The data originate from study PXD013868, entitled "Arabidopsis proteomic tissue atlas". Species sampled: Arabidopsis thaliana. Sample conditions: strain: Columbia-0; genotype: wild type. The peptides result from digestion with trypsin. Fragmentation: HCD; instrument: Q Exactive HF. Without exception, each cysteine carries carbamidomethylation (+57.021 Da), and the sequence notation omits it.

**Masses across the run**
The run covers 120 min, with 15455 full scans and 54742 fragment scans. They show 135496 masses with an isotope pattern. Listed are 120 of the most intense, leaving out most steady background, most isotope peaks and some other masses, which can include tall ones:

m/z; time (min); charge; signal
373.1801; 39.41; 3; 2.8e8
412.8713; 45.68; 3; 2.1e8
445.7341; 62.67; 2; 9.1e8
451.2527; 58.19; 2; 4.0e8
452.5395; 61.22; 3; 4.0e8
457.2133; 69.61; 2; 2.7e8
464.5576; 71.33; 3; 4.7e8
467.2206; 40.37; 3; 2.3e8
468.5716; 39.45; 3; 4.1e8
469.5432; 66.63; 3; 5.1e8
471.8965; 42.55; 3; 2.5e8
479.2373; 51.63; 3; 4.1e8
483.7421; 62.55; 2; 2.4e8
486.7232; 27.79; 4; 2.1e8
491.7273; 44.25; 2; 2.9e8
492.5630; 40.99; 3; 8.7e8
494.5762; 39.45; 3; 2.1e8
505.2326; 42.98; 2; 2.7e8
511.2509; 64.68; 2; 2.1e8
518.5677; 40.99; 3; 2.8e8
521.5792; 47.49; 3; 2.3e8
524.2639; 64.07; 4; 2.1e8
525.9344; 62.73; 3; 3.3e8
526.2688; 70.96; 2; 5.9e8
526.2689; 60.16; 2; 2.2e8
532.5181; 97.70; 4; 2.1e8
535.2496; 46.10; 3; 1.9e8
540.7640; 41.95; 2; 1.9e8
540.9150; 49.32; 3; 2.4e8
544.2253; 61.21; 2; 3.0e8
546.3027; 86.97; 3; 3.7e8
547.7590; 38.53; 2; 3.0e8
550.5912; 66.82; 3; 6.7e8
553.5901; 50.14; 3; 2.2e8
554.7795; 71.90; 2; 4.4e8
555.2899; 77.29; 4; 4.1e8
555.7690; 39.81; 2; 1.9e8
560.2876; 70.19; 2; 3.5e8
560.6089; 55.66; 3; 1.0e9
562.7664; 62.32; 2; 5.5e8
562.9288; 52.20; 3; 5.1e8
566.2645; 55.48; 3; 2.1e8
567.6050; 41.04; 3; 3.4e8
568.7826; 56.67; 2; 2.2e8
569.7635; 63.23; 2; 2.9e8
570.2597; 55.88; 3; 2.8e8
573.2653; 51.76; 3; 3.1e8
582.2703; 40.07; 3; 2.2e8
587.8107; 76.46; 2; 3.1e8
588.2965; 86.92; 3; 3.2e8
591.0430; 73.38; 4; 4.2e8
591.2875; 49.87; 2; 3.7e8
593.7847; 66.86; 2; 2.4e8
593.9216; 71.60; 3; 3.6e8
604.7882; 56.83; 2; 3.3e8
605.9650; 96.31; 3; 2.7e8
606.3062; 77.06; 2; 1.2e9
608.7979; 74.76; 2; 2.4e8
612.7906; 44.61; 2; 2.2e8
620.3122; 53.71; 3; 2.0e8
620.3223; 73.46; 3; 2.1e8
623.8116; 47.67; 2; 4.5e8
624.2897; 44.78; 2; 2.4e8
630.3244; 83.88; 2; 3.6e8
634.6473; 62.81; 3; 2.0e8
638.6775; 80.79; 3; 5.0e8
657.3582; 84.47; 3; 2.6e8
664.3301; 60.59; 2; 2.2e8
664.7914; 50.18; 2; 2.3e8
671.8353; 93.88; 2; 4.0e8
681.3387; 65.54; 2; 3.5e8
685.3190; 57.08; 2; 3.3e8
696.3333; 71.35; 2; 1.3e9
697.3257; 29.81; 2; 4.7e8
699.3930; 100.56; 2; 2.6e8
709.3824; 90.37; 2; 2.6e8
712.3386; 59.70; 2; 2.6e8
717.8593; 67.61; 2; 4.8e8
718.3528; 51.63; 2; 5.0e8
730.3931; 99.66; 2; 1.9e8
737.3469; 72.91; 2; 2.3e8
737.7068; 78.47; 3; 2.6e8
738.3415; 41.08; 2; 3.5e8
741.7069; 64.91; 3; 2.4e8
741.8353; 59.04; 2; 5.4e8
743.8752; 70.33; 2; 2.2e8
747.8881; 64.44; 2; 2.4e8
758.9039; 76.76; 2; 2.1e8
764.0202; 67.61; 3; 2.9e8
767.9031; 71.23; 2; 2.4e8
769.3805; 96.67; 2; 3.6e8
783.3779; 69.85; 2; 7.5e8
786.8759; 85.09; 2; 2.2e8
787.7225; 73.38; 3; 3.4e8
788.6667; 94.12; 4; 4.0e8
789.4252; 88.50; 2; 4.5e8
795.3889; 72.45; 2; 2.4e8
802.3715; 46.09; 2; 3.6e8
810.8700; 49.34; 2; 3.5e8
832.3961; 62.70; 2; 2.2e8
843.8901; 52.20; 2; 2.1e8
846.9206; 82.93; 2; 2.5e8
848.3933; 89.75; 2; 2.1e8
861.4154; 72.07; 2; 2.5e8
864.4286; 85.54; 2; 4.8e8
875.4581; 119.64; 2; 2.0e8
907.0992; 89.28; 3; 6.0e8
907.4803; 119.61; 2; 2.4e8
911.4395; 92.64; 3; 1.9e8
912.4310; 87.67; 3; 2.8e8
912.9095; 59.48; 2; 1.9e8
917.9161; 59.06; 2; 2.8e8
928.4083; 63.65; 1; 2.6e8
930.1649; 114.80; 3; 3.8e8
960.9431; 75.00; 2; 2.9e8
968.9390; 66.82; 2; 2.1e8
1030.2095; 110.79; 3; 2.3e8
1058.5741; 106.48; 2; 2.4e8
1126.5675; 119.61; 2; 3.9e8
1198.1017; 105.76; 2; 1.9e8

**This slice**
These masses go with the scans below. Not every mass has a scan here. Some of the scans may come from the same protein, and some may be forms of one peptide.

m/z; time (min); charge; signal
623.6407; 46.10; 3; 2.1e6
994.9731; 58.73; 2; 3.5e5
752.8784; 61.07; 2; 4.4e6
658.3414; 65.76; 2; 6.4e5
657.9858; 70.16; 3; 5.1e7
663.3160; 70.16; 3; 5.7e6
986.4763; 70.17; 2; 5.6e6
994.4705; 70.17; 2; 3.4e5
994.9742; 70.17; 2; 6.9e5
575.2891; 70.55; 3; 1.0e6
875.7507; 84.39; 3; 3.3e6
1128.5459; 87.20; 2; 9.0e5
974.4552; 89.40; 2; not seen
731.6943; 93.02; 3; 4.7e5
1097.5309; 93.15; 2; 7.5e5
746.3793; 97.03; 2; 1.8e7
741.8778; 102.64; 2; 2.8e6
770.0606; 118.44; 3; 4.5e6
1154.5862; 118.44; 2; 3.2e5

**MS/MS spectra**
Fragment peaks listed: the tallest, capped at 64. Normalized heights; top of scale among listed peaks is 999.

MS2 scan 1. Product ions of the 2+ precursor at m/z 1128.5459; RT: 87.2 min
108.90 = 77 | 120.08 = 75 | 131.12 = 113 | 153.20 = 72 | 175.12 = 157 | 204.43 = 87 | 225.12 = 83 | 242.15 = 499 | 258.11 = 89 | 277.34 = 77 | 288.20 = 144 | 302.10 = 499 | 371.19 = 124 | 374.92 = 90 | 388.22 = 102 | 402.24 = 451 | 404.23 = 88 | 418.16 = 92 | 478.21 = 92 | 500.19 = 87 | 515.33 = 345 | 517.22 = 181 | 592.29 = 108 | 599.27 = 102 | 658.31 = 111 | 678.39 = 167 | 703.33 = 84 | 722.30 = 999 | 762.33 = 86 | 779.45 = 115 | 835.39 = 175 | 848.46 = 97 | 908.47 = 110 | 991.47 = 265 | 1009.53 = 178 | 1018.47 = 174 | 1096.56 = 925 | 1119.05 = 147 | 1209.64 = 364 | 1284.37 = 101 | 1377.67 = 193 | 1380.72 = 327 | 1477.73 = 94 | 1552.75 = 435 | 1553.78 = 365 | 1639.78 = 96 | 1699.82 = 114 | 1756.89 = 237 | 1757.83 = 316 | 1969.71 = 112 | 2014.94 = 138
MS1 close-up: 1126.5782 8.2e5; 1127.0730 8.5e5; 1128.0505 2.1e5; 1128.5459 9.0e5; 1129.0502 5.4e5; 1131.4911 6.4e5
Peptide call: no peptide assigned
Several fragments fit a peptide of similar m/z: LQEQGFGDGNISTETYLNLR (2+, m/z 1128.05): 175.12 (y1), 242.15 (b2), 288.20 (y2), 371.19 (b3), 402.24 (y3), 515.33 (y4), 678.39 (y5), 779.45 (y6), 1009.53 (y8), 1096.56 (y9), 1209.64 (y10), 1380.72 (y12), 1552.75 (y14), 1699.82 (y15)

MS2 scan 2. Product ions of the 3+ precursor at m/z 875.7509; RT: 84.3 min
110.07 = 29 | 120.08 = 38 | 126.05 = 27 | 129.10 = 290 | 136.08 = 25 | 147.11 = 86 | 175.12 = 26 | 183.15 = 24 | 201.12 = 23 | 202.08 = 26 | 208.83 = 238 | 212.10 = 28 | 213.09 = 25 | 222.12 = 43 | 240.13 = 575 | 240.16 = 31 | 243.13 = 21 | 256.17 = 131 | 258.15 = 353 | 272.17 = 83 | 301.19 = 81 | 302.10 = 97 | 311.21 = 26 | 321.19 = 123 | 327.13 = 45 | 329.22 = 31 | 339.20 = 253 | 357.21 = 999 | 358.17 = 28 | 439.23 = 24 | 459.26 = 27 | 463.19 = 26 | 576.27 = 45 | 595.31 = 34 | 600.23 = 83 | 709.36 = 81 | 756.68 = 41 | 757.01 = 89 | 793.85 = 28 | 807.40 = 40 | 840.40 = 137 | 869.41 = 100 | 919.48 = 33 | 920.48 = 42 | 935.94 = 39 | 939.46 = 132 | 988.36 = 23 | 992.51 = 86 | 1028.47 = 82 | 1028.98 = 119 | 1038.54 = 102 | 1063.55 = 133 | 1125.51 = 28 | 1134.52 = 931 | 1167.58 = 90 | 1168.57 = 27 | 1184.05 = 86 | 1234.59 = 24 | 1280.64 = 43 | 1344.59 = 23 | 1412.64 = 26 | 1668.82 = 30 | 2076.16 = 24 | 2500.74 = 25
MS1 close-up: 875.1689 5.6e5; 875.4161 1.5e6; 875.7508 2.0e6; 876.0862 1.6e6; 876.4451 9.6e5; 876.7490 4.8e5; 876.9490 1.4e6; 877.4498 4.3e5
Peptide call: EKVPDNASDQEMLEVVMNRYEK isolated at M+1 - 99%
From: Protein DGS1, mitochondrial (DGS1, Q8GUK1)
Assigned peaks: 147.11 (y1), 439.23 (y3), 595.31 (y4), 709.36 (y5), 840.40 (y6), 939.46 (y7), 1038.54 (y8), 1167.58 (y9), 1280.64 (y10), 1668.82 (y13), 935.94 (y15 2+), 1028.47 (y17 2+), 1134.52 (y19 2+), 756.68 (y19 3+), 1184.05 (y20 2+), 258.15 (b2), 357.21 (b3), 1344.59 (b12), 793.85 (b14 2+), 129.10 (y1-H2O), 1125.51 (y19-H2O 2+), 240.13 (b2-H2O), 339.20 (b3-H2O), 329.22 (a3), 869.41 (precursor-H2O 3+), 213.09 (internal PD), 243.13 (internal LE), 327.13 (internal PDN), 600.23 (internal PDNASD), 136.08 (Y immonium), 757.01 (y19 3+ isotope), 1028.98 (y17 2+ isotope)

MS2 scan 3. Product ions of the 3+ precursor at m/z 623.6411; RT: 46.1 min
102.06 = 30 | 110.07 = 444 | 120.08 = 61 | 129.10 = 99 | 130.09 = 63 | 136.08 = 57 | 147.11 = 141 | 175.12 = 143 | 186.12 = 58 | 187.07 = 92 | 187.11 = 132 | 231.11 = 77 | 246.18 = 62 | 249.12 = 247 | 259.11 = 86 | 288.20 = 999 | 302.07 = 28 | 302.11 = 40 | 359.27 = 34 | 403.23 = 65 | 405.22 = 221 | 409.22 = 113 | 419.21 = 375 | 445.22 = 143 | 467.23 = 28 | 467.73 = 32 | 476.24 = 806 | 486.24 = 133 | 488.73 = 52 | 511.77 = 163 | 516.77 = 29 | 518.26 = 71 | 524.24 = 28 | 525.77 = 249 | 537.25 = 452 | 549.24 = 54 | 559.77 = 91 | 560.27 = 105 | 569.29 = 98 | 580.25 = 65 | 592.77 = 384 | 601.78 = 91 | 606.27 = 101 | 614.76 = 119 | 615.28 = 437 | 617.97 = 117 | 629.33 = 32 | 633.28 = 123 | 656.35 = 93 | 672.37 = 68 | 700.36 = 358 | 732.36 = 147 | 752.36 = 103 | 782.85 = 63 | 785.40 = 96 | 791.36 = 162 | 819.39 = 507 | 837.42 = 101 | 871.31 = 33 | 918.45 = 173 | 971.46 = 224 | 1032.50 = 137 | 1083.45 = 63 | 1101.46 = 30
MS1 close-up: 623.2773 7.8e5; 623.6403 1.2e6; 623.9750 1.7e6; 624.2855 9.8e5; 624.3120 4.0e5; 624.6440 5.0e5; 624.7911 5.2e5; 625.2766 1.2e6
Peptide call: ERELTAHNVSVDDDIR - 99%
From: RNA cytidine acetyltransferase 2 (At3g57940, Q9M2Q4)
Assigned peaks: 175.12 (y1), 288.20 (y2), 403.23 (y3), 518.26 (y4), 633.28 (y5), 732.36 (y6), 819.39 (y7), 918.45 (y8), 1032.50 (y9), 629.33 (b5), 700.36 (b6), 837.42 (b7), 419.21 (b7 2+), 476.24 (b8 2+), 525.77 (b9 2+), 569.29 (b10 2+), 791.36 (b14 2+), 615.28 (y5-H2O), 467.23 (b8-H2O 2+), 467.73 (b8-NH3 2+), 516.77 (b9-H2O 2+), 560.27 (b10-H2O 2+), 782.85 (b14-NH3 2+), 102.06 (a1), 672.37 (a6), 617.97 (precursor-NH3 3+), 187.11 (internal VS), 110.07 (H immonium)

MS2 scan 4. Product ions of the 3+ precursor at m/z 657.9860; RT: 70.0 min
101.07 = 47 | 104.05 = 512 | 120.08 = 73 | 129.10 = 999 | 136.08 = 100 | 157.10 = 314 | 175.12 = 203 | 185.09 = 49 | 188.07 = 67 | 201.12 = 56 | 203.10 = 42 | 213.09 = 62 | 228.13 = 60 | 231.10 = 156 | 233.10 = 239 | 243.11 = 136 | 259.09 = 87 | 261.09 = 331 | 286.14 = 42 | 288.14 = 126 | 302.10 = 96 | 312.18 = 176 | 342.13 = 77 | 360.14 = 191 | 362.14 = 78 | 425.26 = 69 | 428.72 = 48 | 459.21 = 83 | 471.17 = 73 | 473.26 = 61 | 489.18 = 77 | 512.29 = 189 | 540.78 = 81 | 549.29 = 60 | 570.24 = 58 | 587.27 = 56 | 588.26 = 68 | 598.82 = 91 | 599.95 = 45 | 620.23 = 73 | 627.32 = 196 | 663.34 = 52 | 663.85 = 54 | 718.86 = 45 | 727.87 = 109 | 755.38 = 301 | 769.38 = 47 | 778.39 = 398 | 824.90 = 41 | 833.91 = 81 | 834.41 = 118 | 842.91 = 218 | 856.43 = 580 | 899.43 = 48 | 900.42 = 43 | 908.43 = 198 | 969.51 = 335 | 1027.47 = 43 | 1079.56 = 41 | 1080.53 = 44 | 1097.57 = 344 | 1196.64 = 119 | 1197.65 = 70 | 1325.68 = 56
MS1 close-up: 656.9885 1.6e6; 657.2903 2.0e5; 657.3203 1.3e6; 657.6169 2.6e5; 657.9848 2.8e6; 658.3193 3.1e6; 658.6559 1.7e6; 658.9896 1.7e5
Peptide call: GVMETEEVQLTQDSLHR - 99%
From: Protein DGS1, mitochondrial (DGS1, Q8GUK1)
Assigned peaks: 175.12 (y1), 312.18 (y2), 425.26 (y3), 512.29 (y4), 627.32 (y5), 755.38 (y6), 856.43 (y7), 428.72 (y7 2+), 969.51 (y8), 1097.57 (y9), 549.29 (y9 2+), 1196.64 (y10), 598.82 (y10 2+), 1325.68 (y11), 663.34 (y11 2+), 727.87 (y12 2+), 778.39 (y13 2+), 842.91 (y14 2+), 908.43 (y15 2+), 157.10 (b2), 288.14 (b3), 899.43 (b16 2+), 1079.56 (y9-H2O), 540.78 (y9-NH3 2+), 718.86 (y12-H2O 2+), 769.38 (y13-H2O 2+), 833.91 (y14-H2O 2+), 129.10 (a2), 201.12 (internal SL), 203.10 (internal ET-CO), 213.09 (internal ET-H2O), 228.13 (internal VQ), 231.10 (internal ET), 233.10 (internal ME-CO), 259.09 (internal EE), 261.09 (internal ME), 342.13 (internal ETE-H2O), 360.14 (internal ETE), 362.14 (internal MET), 459.21 (internal TEEV), 489.18 (internal ETEE), 101.07 (Q immonium), 104.05 (M immonium), 663.85 (y11 2+ isotope), 834.41 (y14-H2O 2+ isotope)

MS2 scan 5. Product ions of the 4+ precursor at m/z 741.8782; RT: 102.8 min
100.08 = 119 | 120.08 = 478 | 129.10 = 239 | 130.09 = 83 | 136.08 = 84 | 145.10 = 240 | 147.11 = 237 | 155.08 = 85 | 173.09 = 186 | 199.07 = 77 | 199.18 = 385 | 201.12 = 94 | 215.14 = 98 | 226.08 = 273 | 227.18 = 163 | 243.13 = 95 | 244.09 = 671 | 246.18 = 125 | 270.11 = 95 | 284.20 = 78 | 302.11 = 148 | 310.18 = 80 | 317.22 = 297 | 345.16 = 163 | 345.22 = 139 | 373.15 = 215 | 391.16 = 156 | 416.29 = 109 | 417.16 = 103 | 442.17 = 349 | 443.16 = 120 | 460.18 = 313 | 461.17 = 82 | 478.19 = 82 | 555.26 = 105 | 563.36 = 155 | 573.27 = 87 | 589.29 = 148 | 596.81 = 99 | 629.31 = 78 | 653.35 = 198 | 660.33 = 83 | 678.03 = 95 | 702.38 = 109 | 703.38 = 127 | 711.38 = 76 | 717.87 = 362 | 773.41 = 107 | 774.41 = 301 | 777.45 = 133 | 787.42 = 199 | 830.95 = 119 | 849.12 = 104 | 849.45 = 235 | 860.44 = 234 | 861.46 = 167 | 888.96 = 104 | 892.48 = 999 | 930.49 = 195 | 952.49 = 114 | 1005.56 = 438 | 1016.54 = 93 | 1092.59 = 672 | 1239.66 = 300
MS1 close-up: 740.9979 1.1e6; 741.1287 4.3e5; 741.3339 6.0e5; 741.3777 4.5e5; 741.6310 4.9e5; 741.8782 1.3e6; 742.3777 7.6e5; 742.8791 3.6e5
Peptide call: ATDEWDLVKQDLIELGRPQQQTSYK isolated at M+3 - 90%
From: Protein DGS1, mitochondrial (DGS1, Q8GUK1)
Assigned peaks: 147.11 (y1), 310.18 (y2), 596.81 (y10 2+), 653.35 (y11 2+), 717.87 (y12 2+), 774.41 (y13 2+), 830.95 (y14 2+), 952.49 (y16 2+), 1016.54 (y17 2+), 678.03 (y17 3+), 849.12 (y21 3+), 930.49 (y23 3+), 173.09 (b2), 417.16 (b4), 129.10 (y1-H2O), 130.09 (y1-NH3), 155.08 (b2-H2O), 270.11 (b3-H2O), 145.10 (a2), 136.08 (Y immonium), 849.45 (y21 3+ isotope)

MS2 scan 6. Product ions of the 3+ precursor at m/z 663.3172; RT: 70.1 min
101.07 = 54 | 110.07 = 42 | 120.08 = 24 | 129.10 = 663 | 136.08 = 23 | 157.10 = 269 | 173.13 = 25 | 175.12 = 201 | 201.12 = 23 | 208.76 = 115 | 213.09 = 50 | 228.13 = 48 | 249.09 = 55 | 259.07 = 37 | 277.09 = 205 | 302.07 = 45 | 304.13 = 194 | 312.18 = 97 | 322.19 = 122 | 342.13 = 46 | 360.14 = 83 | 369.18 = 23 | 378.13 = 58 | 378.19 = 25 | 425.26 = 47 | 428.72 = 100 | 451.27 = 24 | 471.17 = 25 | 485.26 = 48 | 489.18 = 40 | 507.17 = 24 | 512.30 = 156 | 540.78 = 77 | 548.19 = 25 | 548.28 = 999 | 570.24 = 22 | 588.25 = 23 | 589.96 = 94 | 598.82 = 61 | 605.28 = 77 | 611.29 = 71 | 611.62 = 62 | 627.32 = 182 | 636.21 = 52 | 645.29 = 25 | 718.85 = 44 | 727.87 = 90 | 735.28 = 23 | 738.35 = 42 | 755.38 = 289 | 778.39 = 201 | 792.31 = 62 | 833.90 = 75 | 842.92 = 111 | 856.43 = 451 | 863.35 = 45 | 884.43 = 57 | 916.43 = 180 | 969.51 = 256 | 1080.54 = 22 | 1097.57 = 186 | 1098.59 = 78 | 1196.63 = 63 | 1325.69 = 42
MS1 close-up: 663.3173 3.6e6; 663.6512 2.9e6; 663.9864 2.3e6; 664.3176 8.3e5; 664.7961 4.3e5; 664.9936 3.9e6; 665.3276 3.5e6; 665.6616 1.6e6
Compared with scan 4, this peptide measures about 15.99 Da heavier. Shared peaks include that scan's y8, y9, y10, y10 2+, y11, y12 2+, y13 2+ and y14 2+. Moved by the same mass, divided by the ion's charge: that scan's b3 to 304.13, y15 2+ to 916.43.
Peptide call: GVM(ox)ETEEVQLTQDSLHR - 99%
From: Protein DGS1, mitochondrial (DGS1, Q8GUK1)
Assigned peaks: 175.12 (y1), 312.18 (y2), 425.26 (y3), 512.30 (y4), 627.32 (y5), 755.38 (y6), 378.19 (y6 2+), 856.43 (y7), 428.72 (y7 2+), 969.51 (y8), 485.26 (y8 2+), 1097.57 (y9), 1196.63 (y10), 598.82 (y10 2+), 1325.69 (y11), 727.87 (y12 2+), 778.39 (y13 2+), 842.92 (y14 2+), 916.43 (y15 2+), 157.10 (b2), 304.13 (b3), 792.31 (b7), 738.35 (y6-NH3), 1080.54 (y9-NH3), 540.78 (y9-NH3 2+), 718.85 (y12-H2O 2+), 833.90 (y14-H2O 2+), 884.43 (y15-CH4SO 2+), 369.18 (b4-CH4SO), 129.10 (a2), 173.13 (internal SL-CO), 201.12 (internal SL), 228.13 (internal VQ), 249.09 (internal M(ox)E-CO), 277.09 (internal M(ox)E), 342.13 (internal ETE-H2O), 360.14 (internal ETE), 378.13 (internal M(ox)ET), 489.18 (internal ETEE), 507.17 (internal M(ox)ETE), 101.07 (Q immonium), 110.07 (H immonium)

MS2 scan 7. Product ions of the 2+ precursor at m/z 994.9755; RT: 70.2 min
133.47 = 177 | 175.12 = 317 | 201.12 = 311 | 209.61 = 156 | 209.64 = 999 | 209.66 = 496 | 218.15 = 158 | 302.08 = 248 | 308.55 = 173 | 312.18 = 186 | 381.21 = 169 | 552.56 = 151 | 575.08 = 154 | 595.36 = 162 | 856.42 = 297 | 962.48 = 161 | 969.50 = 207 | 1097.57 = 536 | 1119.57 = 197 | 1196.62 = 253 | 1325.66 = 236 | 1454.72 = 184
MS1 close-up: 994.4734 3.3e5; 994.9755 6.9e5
Peptide call: GVM(ox)ETEEVQLTQDSLHR isolated at M+1 - 99%
From: Protein DGS1, mitochondrial (DGS1, Q8GUK1)
Assigned peaks: 175.12 (y1), 312.18 (y2), 856.42 (y7), 969.50 (y8), 1097.57 (y9), 1196.62 (y10), 1325.66 (y11), 1454.72 (y12)

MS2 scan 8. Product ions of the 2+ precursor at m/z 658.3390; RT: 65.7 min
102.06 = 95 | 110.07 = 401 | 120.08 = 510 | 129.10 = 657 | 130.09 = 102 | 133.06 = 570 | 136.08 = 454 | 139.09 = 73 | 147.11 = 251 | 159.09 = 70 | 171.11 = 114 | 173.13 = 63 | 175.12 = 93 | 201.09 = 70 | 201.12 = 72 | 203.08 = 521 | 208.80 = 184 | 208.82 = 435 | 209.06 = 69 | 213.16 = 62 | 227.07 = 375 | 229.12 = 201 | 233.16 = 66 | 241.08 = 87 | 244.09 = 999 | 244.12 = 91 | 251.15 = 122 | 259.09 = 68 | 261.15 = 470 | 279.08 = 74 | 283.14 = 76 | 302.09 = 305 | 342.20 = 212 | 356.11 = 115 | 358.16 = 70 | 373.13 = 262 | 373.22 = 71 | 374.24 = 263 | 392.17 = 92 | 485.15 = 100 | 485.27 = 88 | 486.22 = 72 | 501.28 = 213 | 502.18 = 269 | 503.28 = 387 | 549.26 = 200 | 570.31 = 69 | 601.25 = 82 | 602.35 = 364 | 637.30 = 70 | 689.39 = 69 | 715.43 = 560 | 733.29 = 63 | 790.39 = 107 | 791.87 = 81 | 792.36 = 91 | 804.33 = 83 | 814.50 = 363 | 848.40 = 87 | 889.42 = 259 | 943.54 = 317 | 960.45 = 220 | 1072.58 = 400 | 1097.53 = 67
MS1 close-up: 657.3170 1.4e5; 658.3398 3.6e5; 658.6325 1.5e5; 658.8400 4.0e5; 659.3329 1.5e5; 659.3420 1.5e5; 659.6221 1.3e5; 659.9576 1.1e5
Peptide call: DQEEVLVEINK - 99%
From: hypothetical protein (AT9943_LOCUS20932, A0A7G2FJ32)
Assigned peaks: 147.11 (y1), 261.15 (y2), 374.24 (y3), 503.28 (y4), 602.35 (y5), 715.43 (y6), 814.50 (y7), 943.54 (y8), 1072.58 (y9), 244.09 (b2), 373.13 (b3), 502.18 (b4), 601.25 (b5), 129.10 (y1-H2O), 130.09 (y1-NH3), 485.27 (y4-H2O), 227.07 (b2-NH3), 356.11 (b3-NH3), 485.15 (b4-NH3), 201.12 (internal EV-CO), 213.16 (internal VL), 229.12 (internal EV), 241.08 (internal EE-H2O), 259.09 (internal EE), 342.20 (internal EVL), 358.16 (internal EEV), 486.22 (internal QEEV), 102.06 (E immonium)

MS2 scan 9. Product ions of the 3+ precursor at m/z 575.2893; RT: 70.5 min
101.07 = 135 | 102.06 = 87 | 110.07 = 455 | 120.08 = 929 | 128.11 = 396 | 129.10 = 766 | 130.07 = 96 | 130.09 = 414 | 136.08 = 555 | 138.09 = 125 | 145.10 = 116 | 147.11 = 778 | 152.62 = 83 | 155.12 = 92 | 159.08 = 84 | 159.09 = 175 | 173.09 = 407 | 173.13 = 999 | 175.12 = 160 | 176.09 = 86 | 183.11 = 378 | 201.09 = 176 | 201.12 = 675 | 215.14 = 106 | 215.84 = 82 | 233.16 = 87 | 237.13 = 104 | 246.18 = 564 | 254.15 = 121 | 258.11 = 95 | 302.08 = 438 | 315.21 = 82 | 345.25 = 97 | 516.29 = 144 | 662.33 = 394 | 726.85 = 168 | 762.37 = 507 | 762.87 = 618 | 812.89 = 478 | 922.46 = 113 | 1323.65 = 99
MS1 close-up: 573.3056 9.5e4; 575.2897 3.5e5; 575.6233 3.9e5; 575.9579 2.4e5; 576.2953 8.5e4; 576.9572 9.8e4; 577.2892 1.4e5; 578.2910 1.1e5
Peptide call: VTAESADKDEWFVVK - 99%
From: hypothetical protein (AT9943_LOCUS20932, A0A7G2FJ32)
Assigned peaks: 147.11 (y1), 246.18 (y2), 345.25 (y3), 173.13 (y3 2+), 922.46 (y7), 1323.65 (y11), 662.33 (y11 2+), 726.85 (y12 2+), 762.37 (y13 2+), 812.89 (y14 2+), 201.12 (b2), 129.10 (y1-H2O), 130.09 (y1-NH3), 183.11 (b2-H2O), 254.15 (b3-H2O), 145.10 (internal TA-CO), 159.08 (internal SA), 173.09 (internal TA), 201.09 (internal AE), 102.06 (E immonium), 120.08 (F immonium), 159.09 (W immonium), 762.87 (y13 2+ isotope)

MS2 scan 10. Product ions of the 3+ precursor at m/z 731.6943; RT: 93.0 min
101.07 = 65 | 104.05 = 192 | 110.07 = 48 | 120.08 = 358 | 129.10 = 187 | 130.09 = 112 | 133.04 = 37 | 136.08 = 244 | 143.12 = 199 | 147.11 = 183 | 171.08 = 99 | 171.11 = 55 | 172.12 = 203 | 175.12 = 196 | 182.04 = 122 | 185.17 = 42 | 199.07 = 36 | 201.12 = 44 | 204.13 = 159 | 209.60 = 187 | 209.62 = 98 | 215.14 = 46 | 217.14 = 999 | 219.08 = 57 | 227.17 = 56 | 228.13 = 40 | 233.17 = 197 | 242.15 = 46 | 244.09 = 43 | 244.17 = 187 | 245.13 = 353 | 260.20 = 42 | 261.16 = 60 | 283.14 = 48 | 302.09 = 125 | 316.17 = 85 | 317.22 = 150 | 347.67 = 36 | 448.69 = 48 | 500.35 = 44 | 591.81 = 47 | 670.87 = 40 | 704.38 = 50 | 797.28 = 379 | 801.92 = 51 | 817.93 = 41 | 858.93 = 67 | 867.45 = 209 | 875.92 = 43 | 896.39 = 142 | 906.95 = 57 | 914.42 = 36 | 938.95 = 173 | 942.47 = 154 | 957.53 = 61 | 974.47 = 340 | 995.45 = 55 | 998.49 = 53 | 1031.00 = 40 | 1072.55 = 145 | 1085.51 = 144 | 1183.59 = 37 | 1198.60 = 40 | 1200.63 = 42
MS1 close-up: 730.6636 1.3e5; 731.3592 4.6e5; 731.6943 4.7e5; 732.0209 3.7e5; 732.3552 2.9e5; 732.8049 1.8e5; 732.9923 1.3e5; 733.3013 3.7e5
Peptide call: THNQNVSDVLSMYDDITIK - 90%
From: Adenylate kinase 2, chloroplastic (At5g47840, Q9FIJ7)
Assigned peaks: 147.11 (y1), 260.20 (y2), 704.38 (y6), 867.45 (y7), 998.49 (y8), 1085.51 (y9), 1198.60 (y10), 347.67 (b6 2+), 896.39 (b8), 448.69 (b8 2+), 995.45 (b9), 129.10 (y1-H2O), 130.09 (y1-NH3), 101.07 (Q immonium), 104.05 (M immonium), 110.07 (H immonium), 136.08 (Y immonium)

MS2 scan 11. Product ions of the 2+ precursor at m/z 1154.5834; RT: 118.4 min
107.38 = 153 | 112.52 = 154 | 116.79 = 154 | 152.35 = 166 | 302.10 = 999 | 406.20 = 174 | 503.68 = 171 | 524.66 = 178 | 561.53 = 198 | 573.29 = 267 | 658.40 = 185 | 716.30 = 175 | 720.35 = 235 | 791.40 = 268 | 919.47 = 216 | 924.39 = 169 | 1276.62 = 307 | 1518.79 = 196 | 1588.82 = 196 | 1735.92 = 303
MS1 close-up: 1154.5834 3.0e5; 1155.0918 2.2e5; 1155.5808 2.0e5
Peptide call: SKEEVFAQIDSSLSELLQER - 90%
From: Adenylate kinase 2, chloroplastic (At5g47840, Q9FIJ7)
Assigned peaks: 658.40 (y5), 1276.62 (y11), 1588.82 (y14), 1735.92 (y15), 573.29 (b5), 720.35 (b6), 791.40 (b7)

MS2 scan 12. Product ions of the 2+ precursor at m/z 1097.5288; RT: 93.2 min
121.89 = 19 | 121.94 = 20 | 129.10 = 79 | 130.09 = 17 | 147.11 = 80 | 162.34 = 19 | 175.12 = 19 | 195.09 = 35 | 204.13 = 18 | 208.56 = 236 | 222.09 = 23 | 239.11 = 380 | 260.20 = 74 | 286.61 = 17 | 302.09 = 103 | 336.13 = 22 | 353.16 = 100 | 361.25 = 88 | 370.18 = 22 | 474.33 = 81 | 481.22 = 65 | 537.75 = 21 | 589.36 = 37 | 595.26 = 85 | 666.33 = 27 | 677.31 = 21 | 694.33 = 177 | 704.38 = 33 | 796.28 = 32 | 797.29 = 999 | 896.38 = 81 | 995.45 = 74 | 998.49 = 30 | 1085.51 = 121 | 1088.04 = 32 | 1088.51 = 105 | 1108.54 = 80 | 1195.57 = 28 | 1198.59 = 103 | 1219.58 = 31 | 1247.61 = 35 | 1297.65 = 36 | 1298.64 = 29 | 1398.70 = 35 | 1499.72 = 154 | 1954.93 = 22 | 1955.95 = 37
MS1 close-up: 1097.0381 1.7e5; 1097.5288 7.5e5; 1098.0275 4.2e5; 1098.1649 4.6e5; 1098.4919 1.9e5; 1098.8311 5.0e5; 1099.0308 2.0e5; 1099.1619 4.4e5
Peptide call: THNQNVSDVLSMYDDITIK isolated at M+1 - 99%
From: Adenylate kinase 2, chloroplastic (At5g47840, Q9FIJ7)
Assigned peaks: 147.11 (y1), 260.20 (y2), 361.25 (y3), 474.33 (y4), 589.36 (y5), 704.38 (y6), 998.49 (y8), 1085.51 (y9), 1198.59 (y10), 1297.65 (y11), 1499.72 (y13), 1954.93 (y17), 239.11 (b2), 353.16 (b3), 481.22 (b4), 595.26 (b5), 694.33 (b6), 896.38 (b8), 995.45 (b9), 1108.54 (b10), 1195.57 (b11), 129.10 (y1-H2O), 130.09 (y1-NH3), 336.13 (b3-NH3), 677.31 (b6-NH3), 666.33 (a6), 1088.04 (precursor-H2O 2+), 1088.51 (precursor-NH3 2+)

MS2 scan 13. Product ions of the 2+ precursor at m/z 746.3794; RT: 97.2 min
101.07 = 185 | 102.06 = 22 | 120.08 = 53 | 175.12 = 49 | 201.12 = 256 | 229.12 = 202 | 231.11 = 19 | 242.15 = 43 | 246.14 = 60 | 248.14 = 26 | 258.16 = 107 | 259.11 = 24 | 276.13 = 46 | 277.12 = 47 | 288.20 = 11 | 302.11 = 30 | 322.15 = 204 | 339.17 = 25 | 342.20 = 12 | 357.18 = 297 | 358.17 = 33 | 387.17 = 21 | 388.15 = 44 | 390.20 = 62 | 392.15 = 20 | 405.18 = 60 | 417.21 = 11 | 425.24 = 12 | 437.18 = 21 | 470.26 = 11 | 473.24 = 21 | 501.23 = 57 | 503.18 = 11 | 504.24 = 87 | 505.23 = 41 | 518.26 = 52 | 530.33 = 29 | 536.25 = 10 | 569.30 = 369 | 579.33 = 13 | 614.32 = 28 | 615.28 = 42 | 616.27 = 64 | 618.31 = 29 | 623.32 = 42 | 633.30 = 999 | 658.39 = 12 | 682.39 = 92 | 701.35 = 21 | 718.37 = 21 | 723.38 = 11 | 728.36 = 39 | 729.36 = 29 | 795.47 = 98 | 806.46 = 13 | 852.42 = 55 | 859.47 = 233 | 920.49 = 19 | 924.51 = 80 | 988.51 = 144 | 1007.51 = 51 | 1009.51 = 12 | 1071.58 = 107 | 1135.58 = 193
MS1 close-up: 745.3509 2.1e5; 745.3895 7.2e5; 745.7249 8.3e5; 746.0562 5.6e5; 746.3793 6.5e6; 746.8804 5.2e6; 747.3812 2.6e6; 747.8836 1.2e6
Peptide call: DLQFELIPVDM(ox)R - 99%
From: Glutathione S-transferase F8, chloroplastic (GSTF8, Q96266)
Assigned peaks: 175.12 (y1), 322.15 (y2), 437.18 (y3), 536.25 (y4), 633.30 (y5), 988.51 (y8), 1135.58 (y9), 229.12 (b2), 357.18 (b3), 504.24 (b4), 258.16 (y2-CH4SO), 569.30 (y5-CH4SO), 682.39 (y6-CH4SO), 795.47 (y7-CH4SO), 924.51 (y8-CH4SO), 1071.58 (y9-CH4SO), 623.32 (y10-H2O 2+), 339.17 (b3-H2O), 615.28 (b5-H2O), 616.27 (b5-NH3), 728.36 (b6-H2O), 201.12 (a2), 242.15 (internal LQ), 248.14 (internal QF-CO), 259.11 (internal FE-H2O), 276.13 (internal QF), 277.12 (internal FE), 387.17 (internal QFE-H2O), 390.20 (internal FEL), 405.18 (internal QFE), 425.24 (internal IPVD), 518.26 (internal LQFE), 101.07 (Q immonium), 102.06 (E immonium), 120.08 (F immonium)

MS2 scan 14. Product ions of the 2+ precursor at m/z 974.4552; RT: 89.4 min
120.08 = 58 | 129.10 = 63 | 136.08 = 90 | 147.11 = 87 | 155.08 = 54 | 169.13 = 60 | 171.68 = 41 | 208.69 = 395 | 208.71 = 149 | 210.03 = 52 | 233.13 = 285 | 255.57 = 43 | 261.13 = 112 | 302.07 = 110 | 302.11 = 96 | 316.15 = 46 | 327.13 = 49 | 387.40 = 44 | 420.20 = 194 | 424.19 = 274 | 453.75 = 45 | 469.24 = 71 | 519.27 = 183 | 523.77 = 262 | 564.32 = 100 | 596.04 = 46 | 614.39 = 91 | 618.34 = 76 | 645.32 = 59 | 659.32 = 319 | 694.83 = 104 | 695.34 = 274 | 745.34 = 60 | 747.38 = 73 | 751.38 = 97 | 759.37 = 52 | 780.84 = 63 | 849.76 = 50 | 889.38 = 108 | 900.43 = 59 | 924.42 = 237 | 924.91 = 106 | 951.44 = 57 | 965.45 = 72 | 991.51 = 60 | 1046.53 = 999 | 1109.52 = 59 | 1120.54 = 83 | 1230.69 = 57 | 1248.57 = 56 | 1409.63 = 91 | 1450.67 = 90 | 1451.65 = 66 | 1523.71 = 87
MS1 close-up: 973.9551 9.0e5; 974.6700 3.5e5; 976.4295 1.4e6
Peptide call: VPDNASDQEMLEVVMNR isolated at M+1 - 98%
From: Protein DGS1, mitochondrial (DGS1, Q8GUK1)
Assigned peaks: 420.20 (y3), 519.27 (y4), 618.34 (y5), 747.38 (y6), 991.51 (y8), 1120.54 (y9), 1450.67 (y12), 924.42 (y16 2+), 169.13 (a2), 965.45 (precursor-NH3 2+)

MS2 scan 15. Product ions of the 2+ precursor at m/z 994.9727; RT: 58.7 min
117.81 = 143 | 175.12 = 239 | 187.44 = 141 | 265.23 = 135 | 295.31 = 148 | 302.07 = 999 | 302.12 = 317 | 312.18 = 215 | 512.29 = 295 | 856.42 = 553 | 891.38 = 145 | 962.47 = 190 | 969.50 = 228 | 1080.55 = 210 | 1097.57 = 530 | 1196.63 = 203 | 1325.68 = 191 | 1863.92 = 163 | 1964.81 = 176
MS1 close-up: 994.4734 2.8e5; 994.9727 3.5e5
Peptide call: GVM(ox)ETEEVQLTQDSLHR isolated at M+1 - 99%
From: Protein DGS1, mitochondrial (DGS1, Q8GUK1)
Assigned peaks: 175.12 (y1), 312.18 (y2), 512.29 (y4), 856.42 (y7), 969.50 (y8), 1097.57 (y9), 1196.63 (y10), 1325.68 (y11), 891.38 (b8), 1080.55 (y9-NH3), 962.47 (precursor-CH4SO 2+)

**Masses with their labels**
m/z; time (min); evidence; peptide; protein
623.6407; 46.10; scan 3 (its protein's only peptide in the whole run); ERELTAHNVSVDDDIR; At3g57940 (rests on one peptide)
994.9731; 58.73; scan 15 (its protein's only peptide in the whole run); GVM(ox)ETEEVQLTQDSLHR isolated at M+1; DGS1 (rests on one peptide)
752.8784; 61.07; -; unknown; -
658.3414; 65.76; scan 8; DQEEVLVEINK; hypothetical protein (A0A7G2FJ32)
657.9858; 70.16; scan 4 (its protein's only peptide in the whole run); GVMETEEVQLTQDSLHR; DGS1 (rests on one peptide)
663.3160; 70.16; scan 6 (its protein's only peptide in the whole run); GVM(ox)ETEEVQLTQDSLHR; DGS1 (rests on one peptide)
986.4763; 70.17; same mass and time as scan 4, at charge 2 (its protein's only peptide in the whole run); GVMETEEVQLTQDSLHR; DGS1 (rests on one peptide)
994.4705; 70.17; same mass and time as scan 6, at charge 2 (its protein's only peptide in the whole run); GVM(ox)ETEEVQLTQDSLHR; DGS1 (rests on one peptide)
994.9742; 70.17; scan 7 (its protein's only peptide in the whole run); GVM(ox)ETEEVQLTQDSLHR isolated at M+1; DGS1 (rests on one peptide)
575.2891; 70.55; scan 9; VTAESADKDEWFVVK; hypothetical protein (A0A7G2FJ32)
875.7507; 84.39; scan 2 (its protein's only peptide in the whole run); EKVPDNASDQEMLEVVMNRYEK isolated at M+1; DGS1 (rests on one peptide)
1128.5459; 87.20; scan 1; unknown; -
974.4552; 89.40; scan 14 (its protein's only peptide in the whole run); VPDNASDQEMLEVVMNR isolated at M+1; DGS1 (rests on one peptide)
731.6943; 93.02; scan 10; THNQNVSDVLSMYDDITIK; At5g47840
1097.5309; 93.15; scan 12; THNQNVSDVLSMYDDITIK isolated at M+1; At5g47840
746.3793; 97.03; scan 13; DLQFELIPVDM(ox)R; GSTF8
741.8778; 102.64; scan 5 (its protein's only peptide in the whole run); ATDEWDLVKQDLIELGRPQQQTSYK isolated at M+3; DGS1 (rests on one peptide)
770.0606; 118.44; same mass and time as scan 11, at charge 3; SKEEVFAQIDSSLSELLQER; At5g47840
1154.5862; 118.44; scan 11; SKEEVFAQIDSSLSELLQER; At5g47840

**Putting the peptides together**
- Scans 2, 4, 5, 6, 7, 14 and 15: 4 peptides of Protein DGS1, mitochondrial (DGS1, Q8GUK1). These scans cover residues 371-387, 399-420 and 557-581 of its 602 residues.
- Scans 8 and 9: 2 peptides of hypothetical protein (AT9943_LOCUS20932, A0A7G2FJ32). These scans cover residues 22-32 and 142-156 of its 814 residues.
- Scans 10, 11 and 12: 2 peptides of Adenylate kinase 2, chloroplastic (At5g47840, Q9FIJ7). These scans cover residues 231-249 and 255-274 of its 283 residues.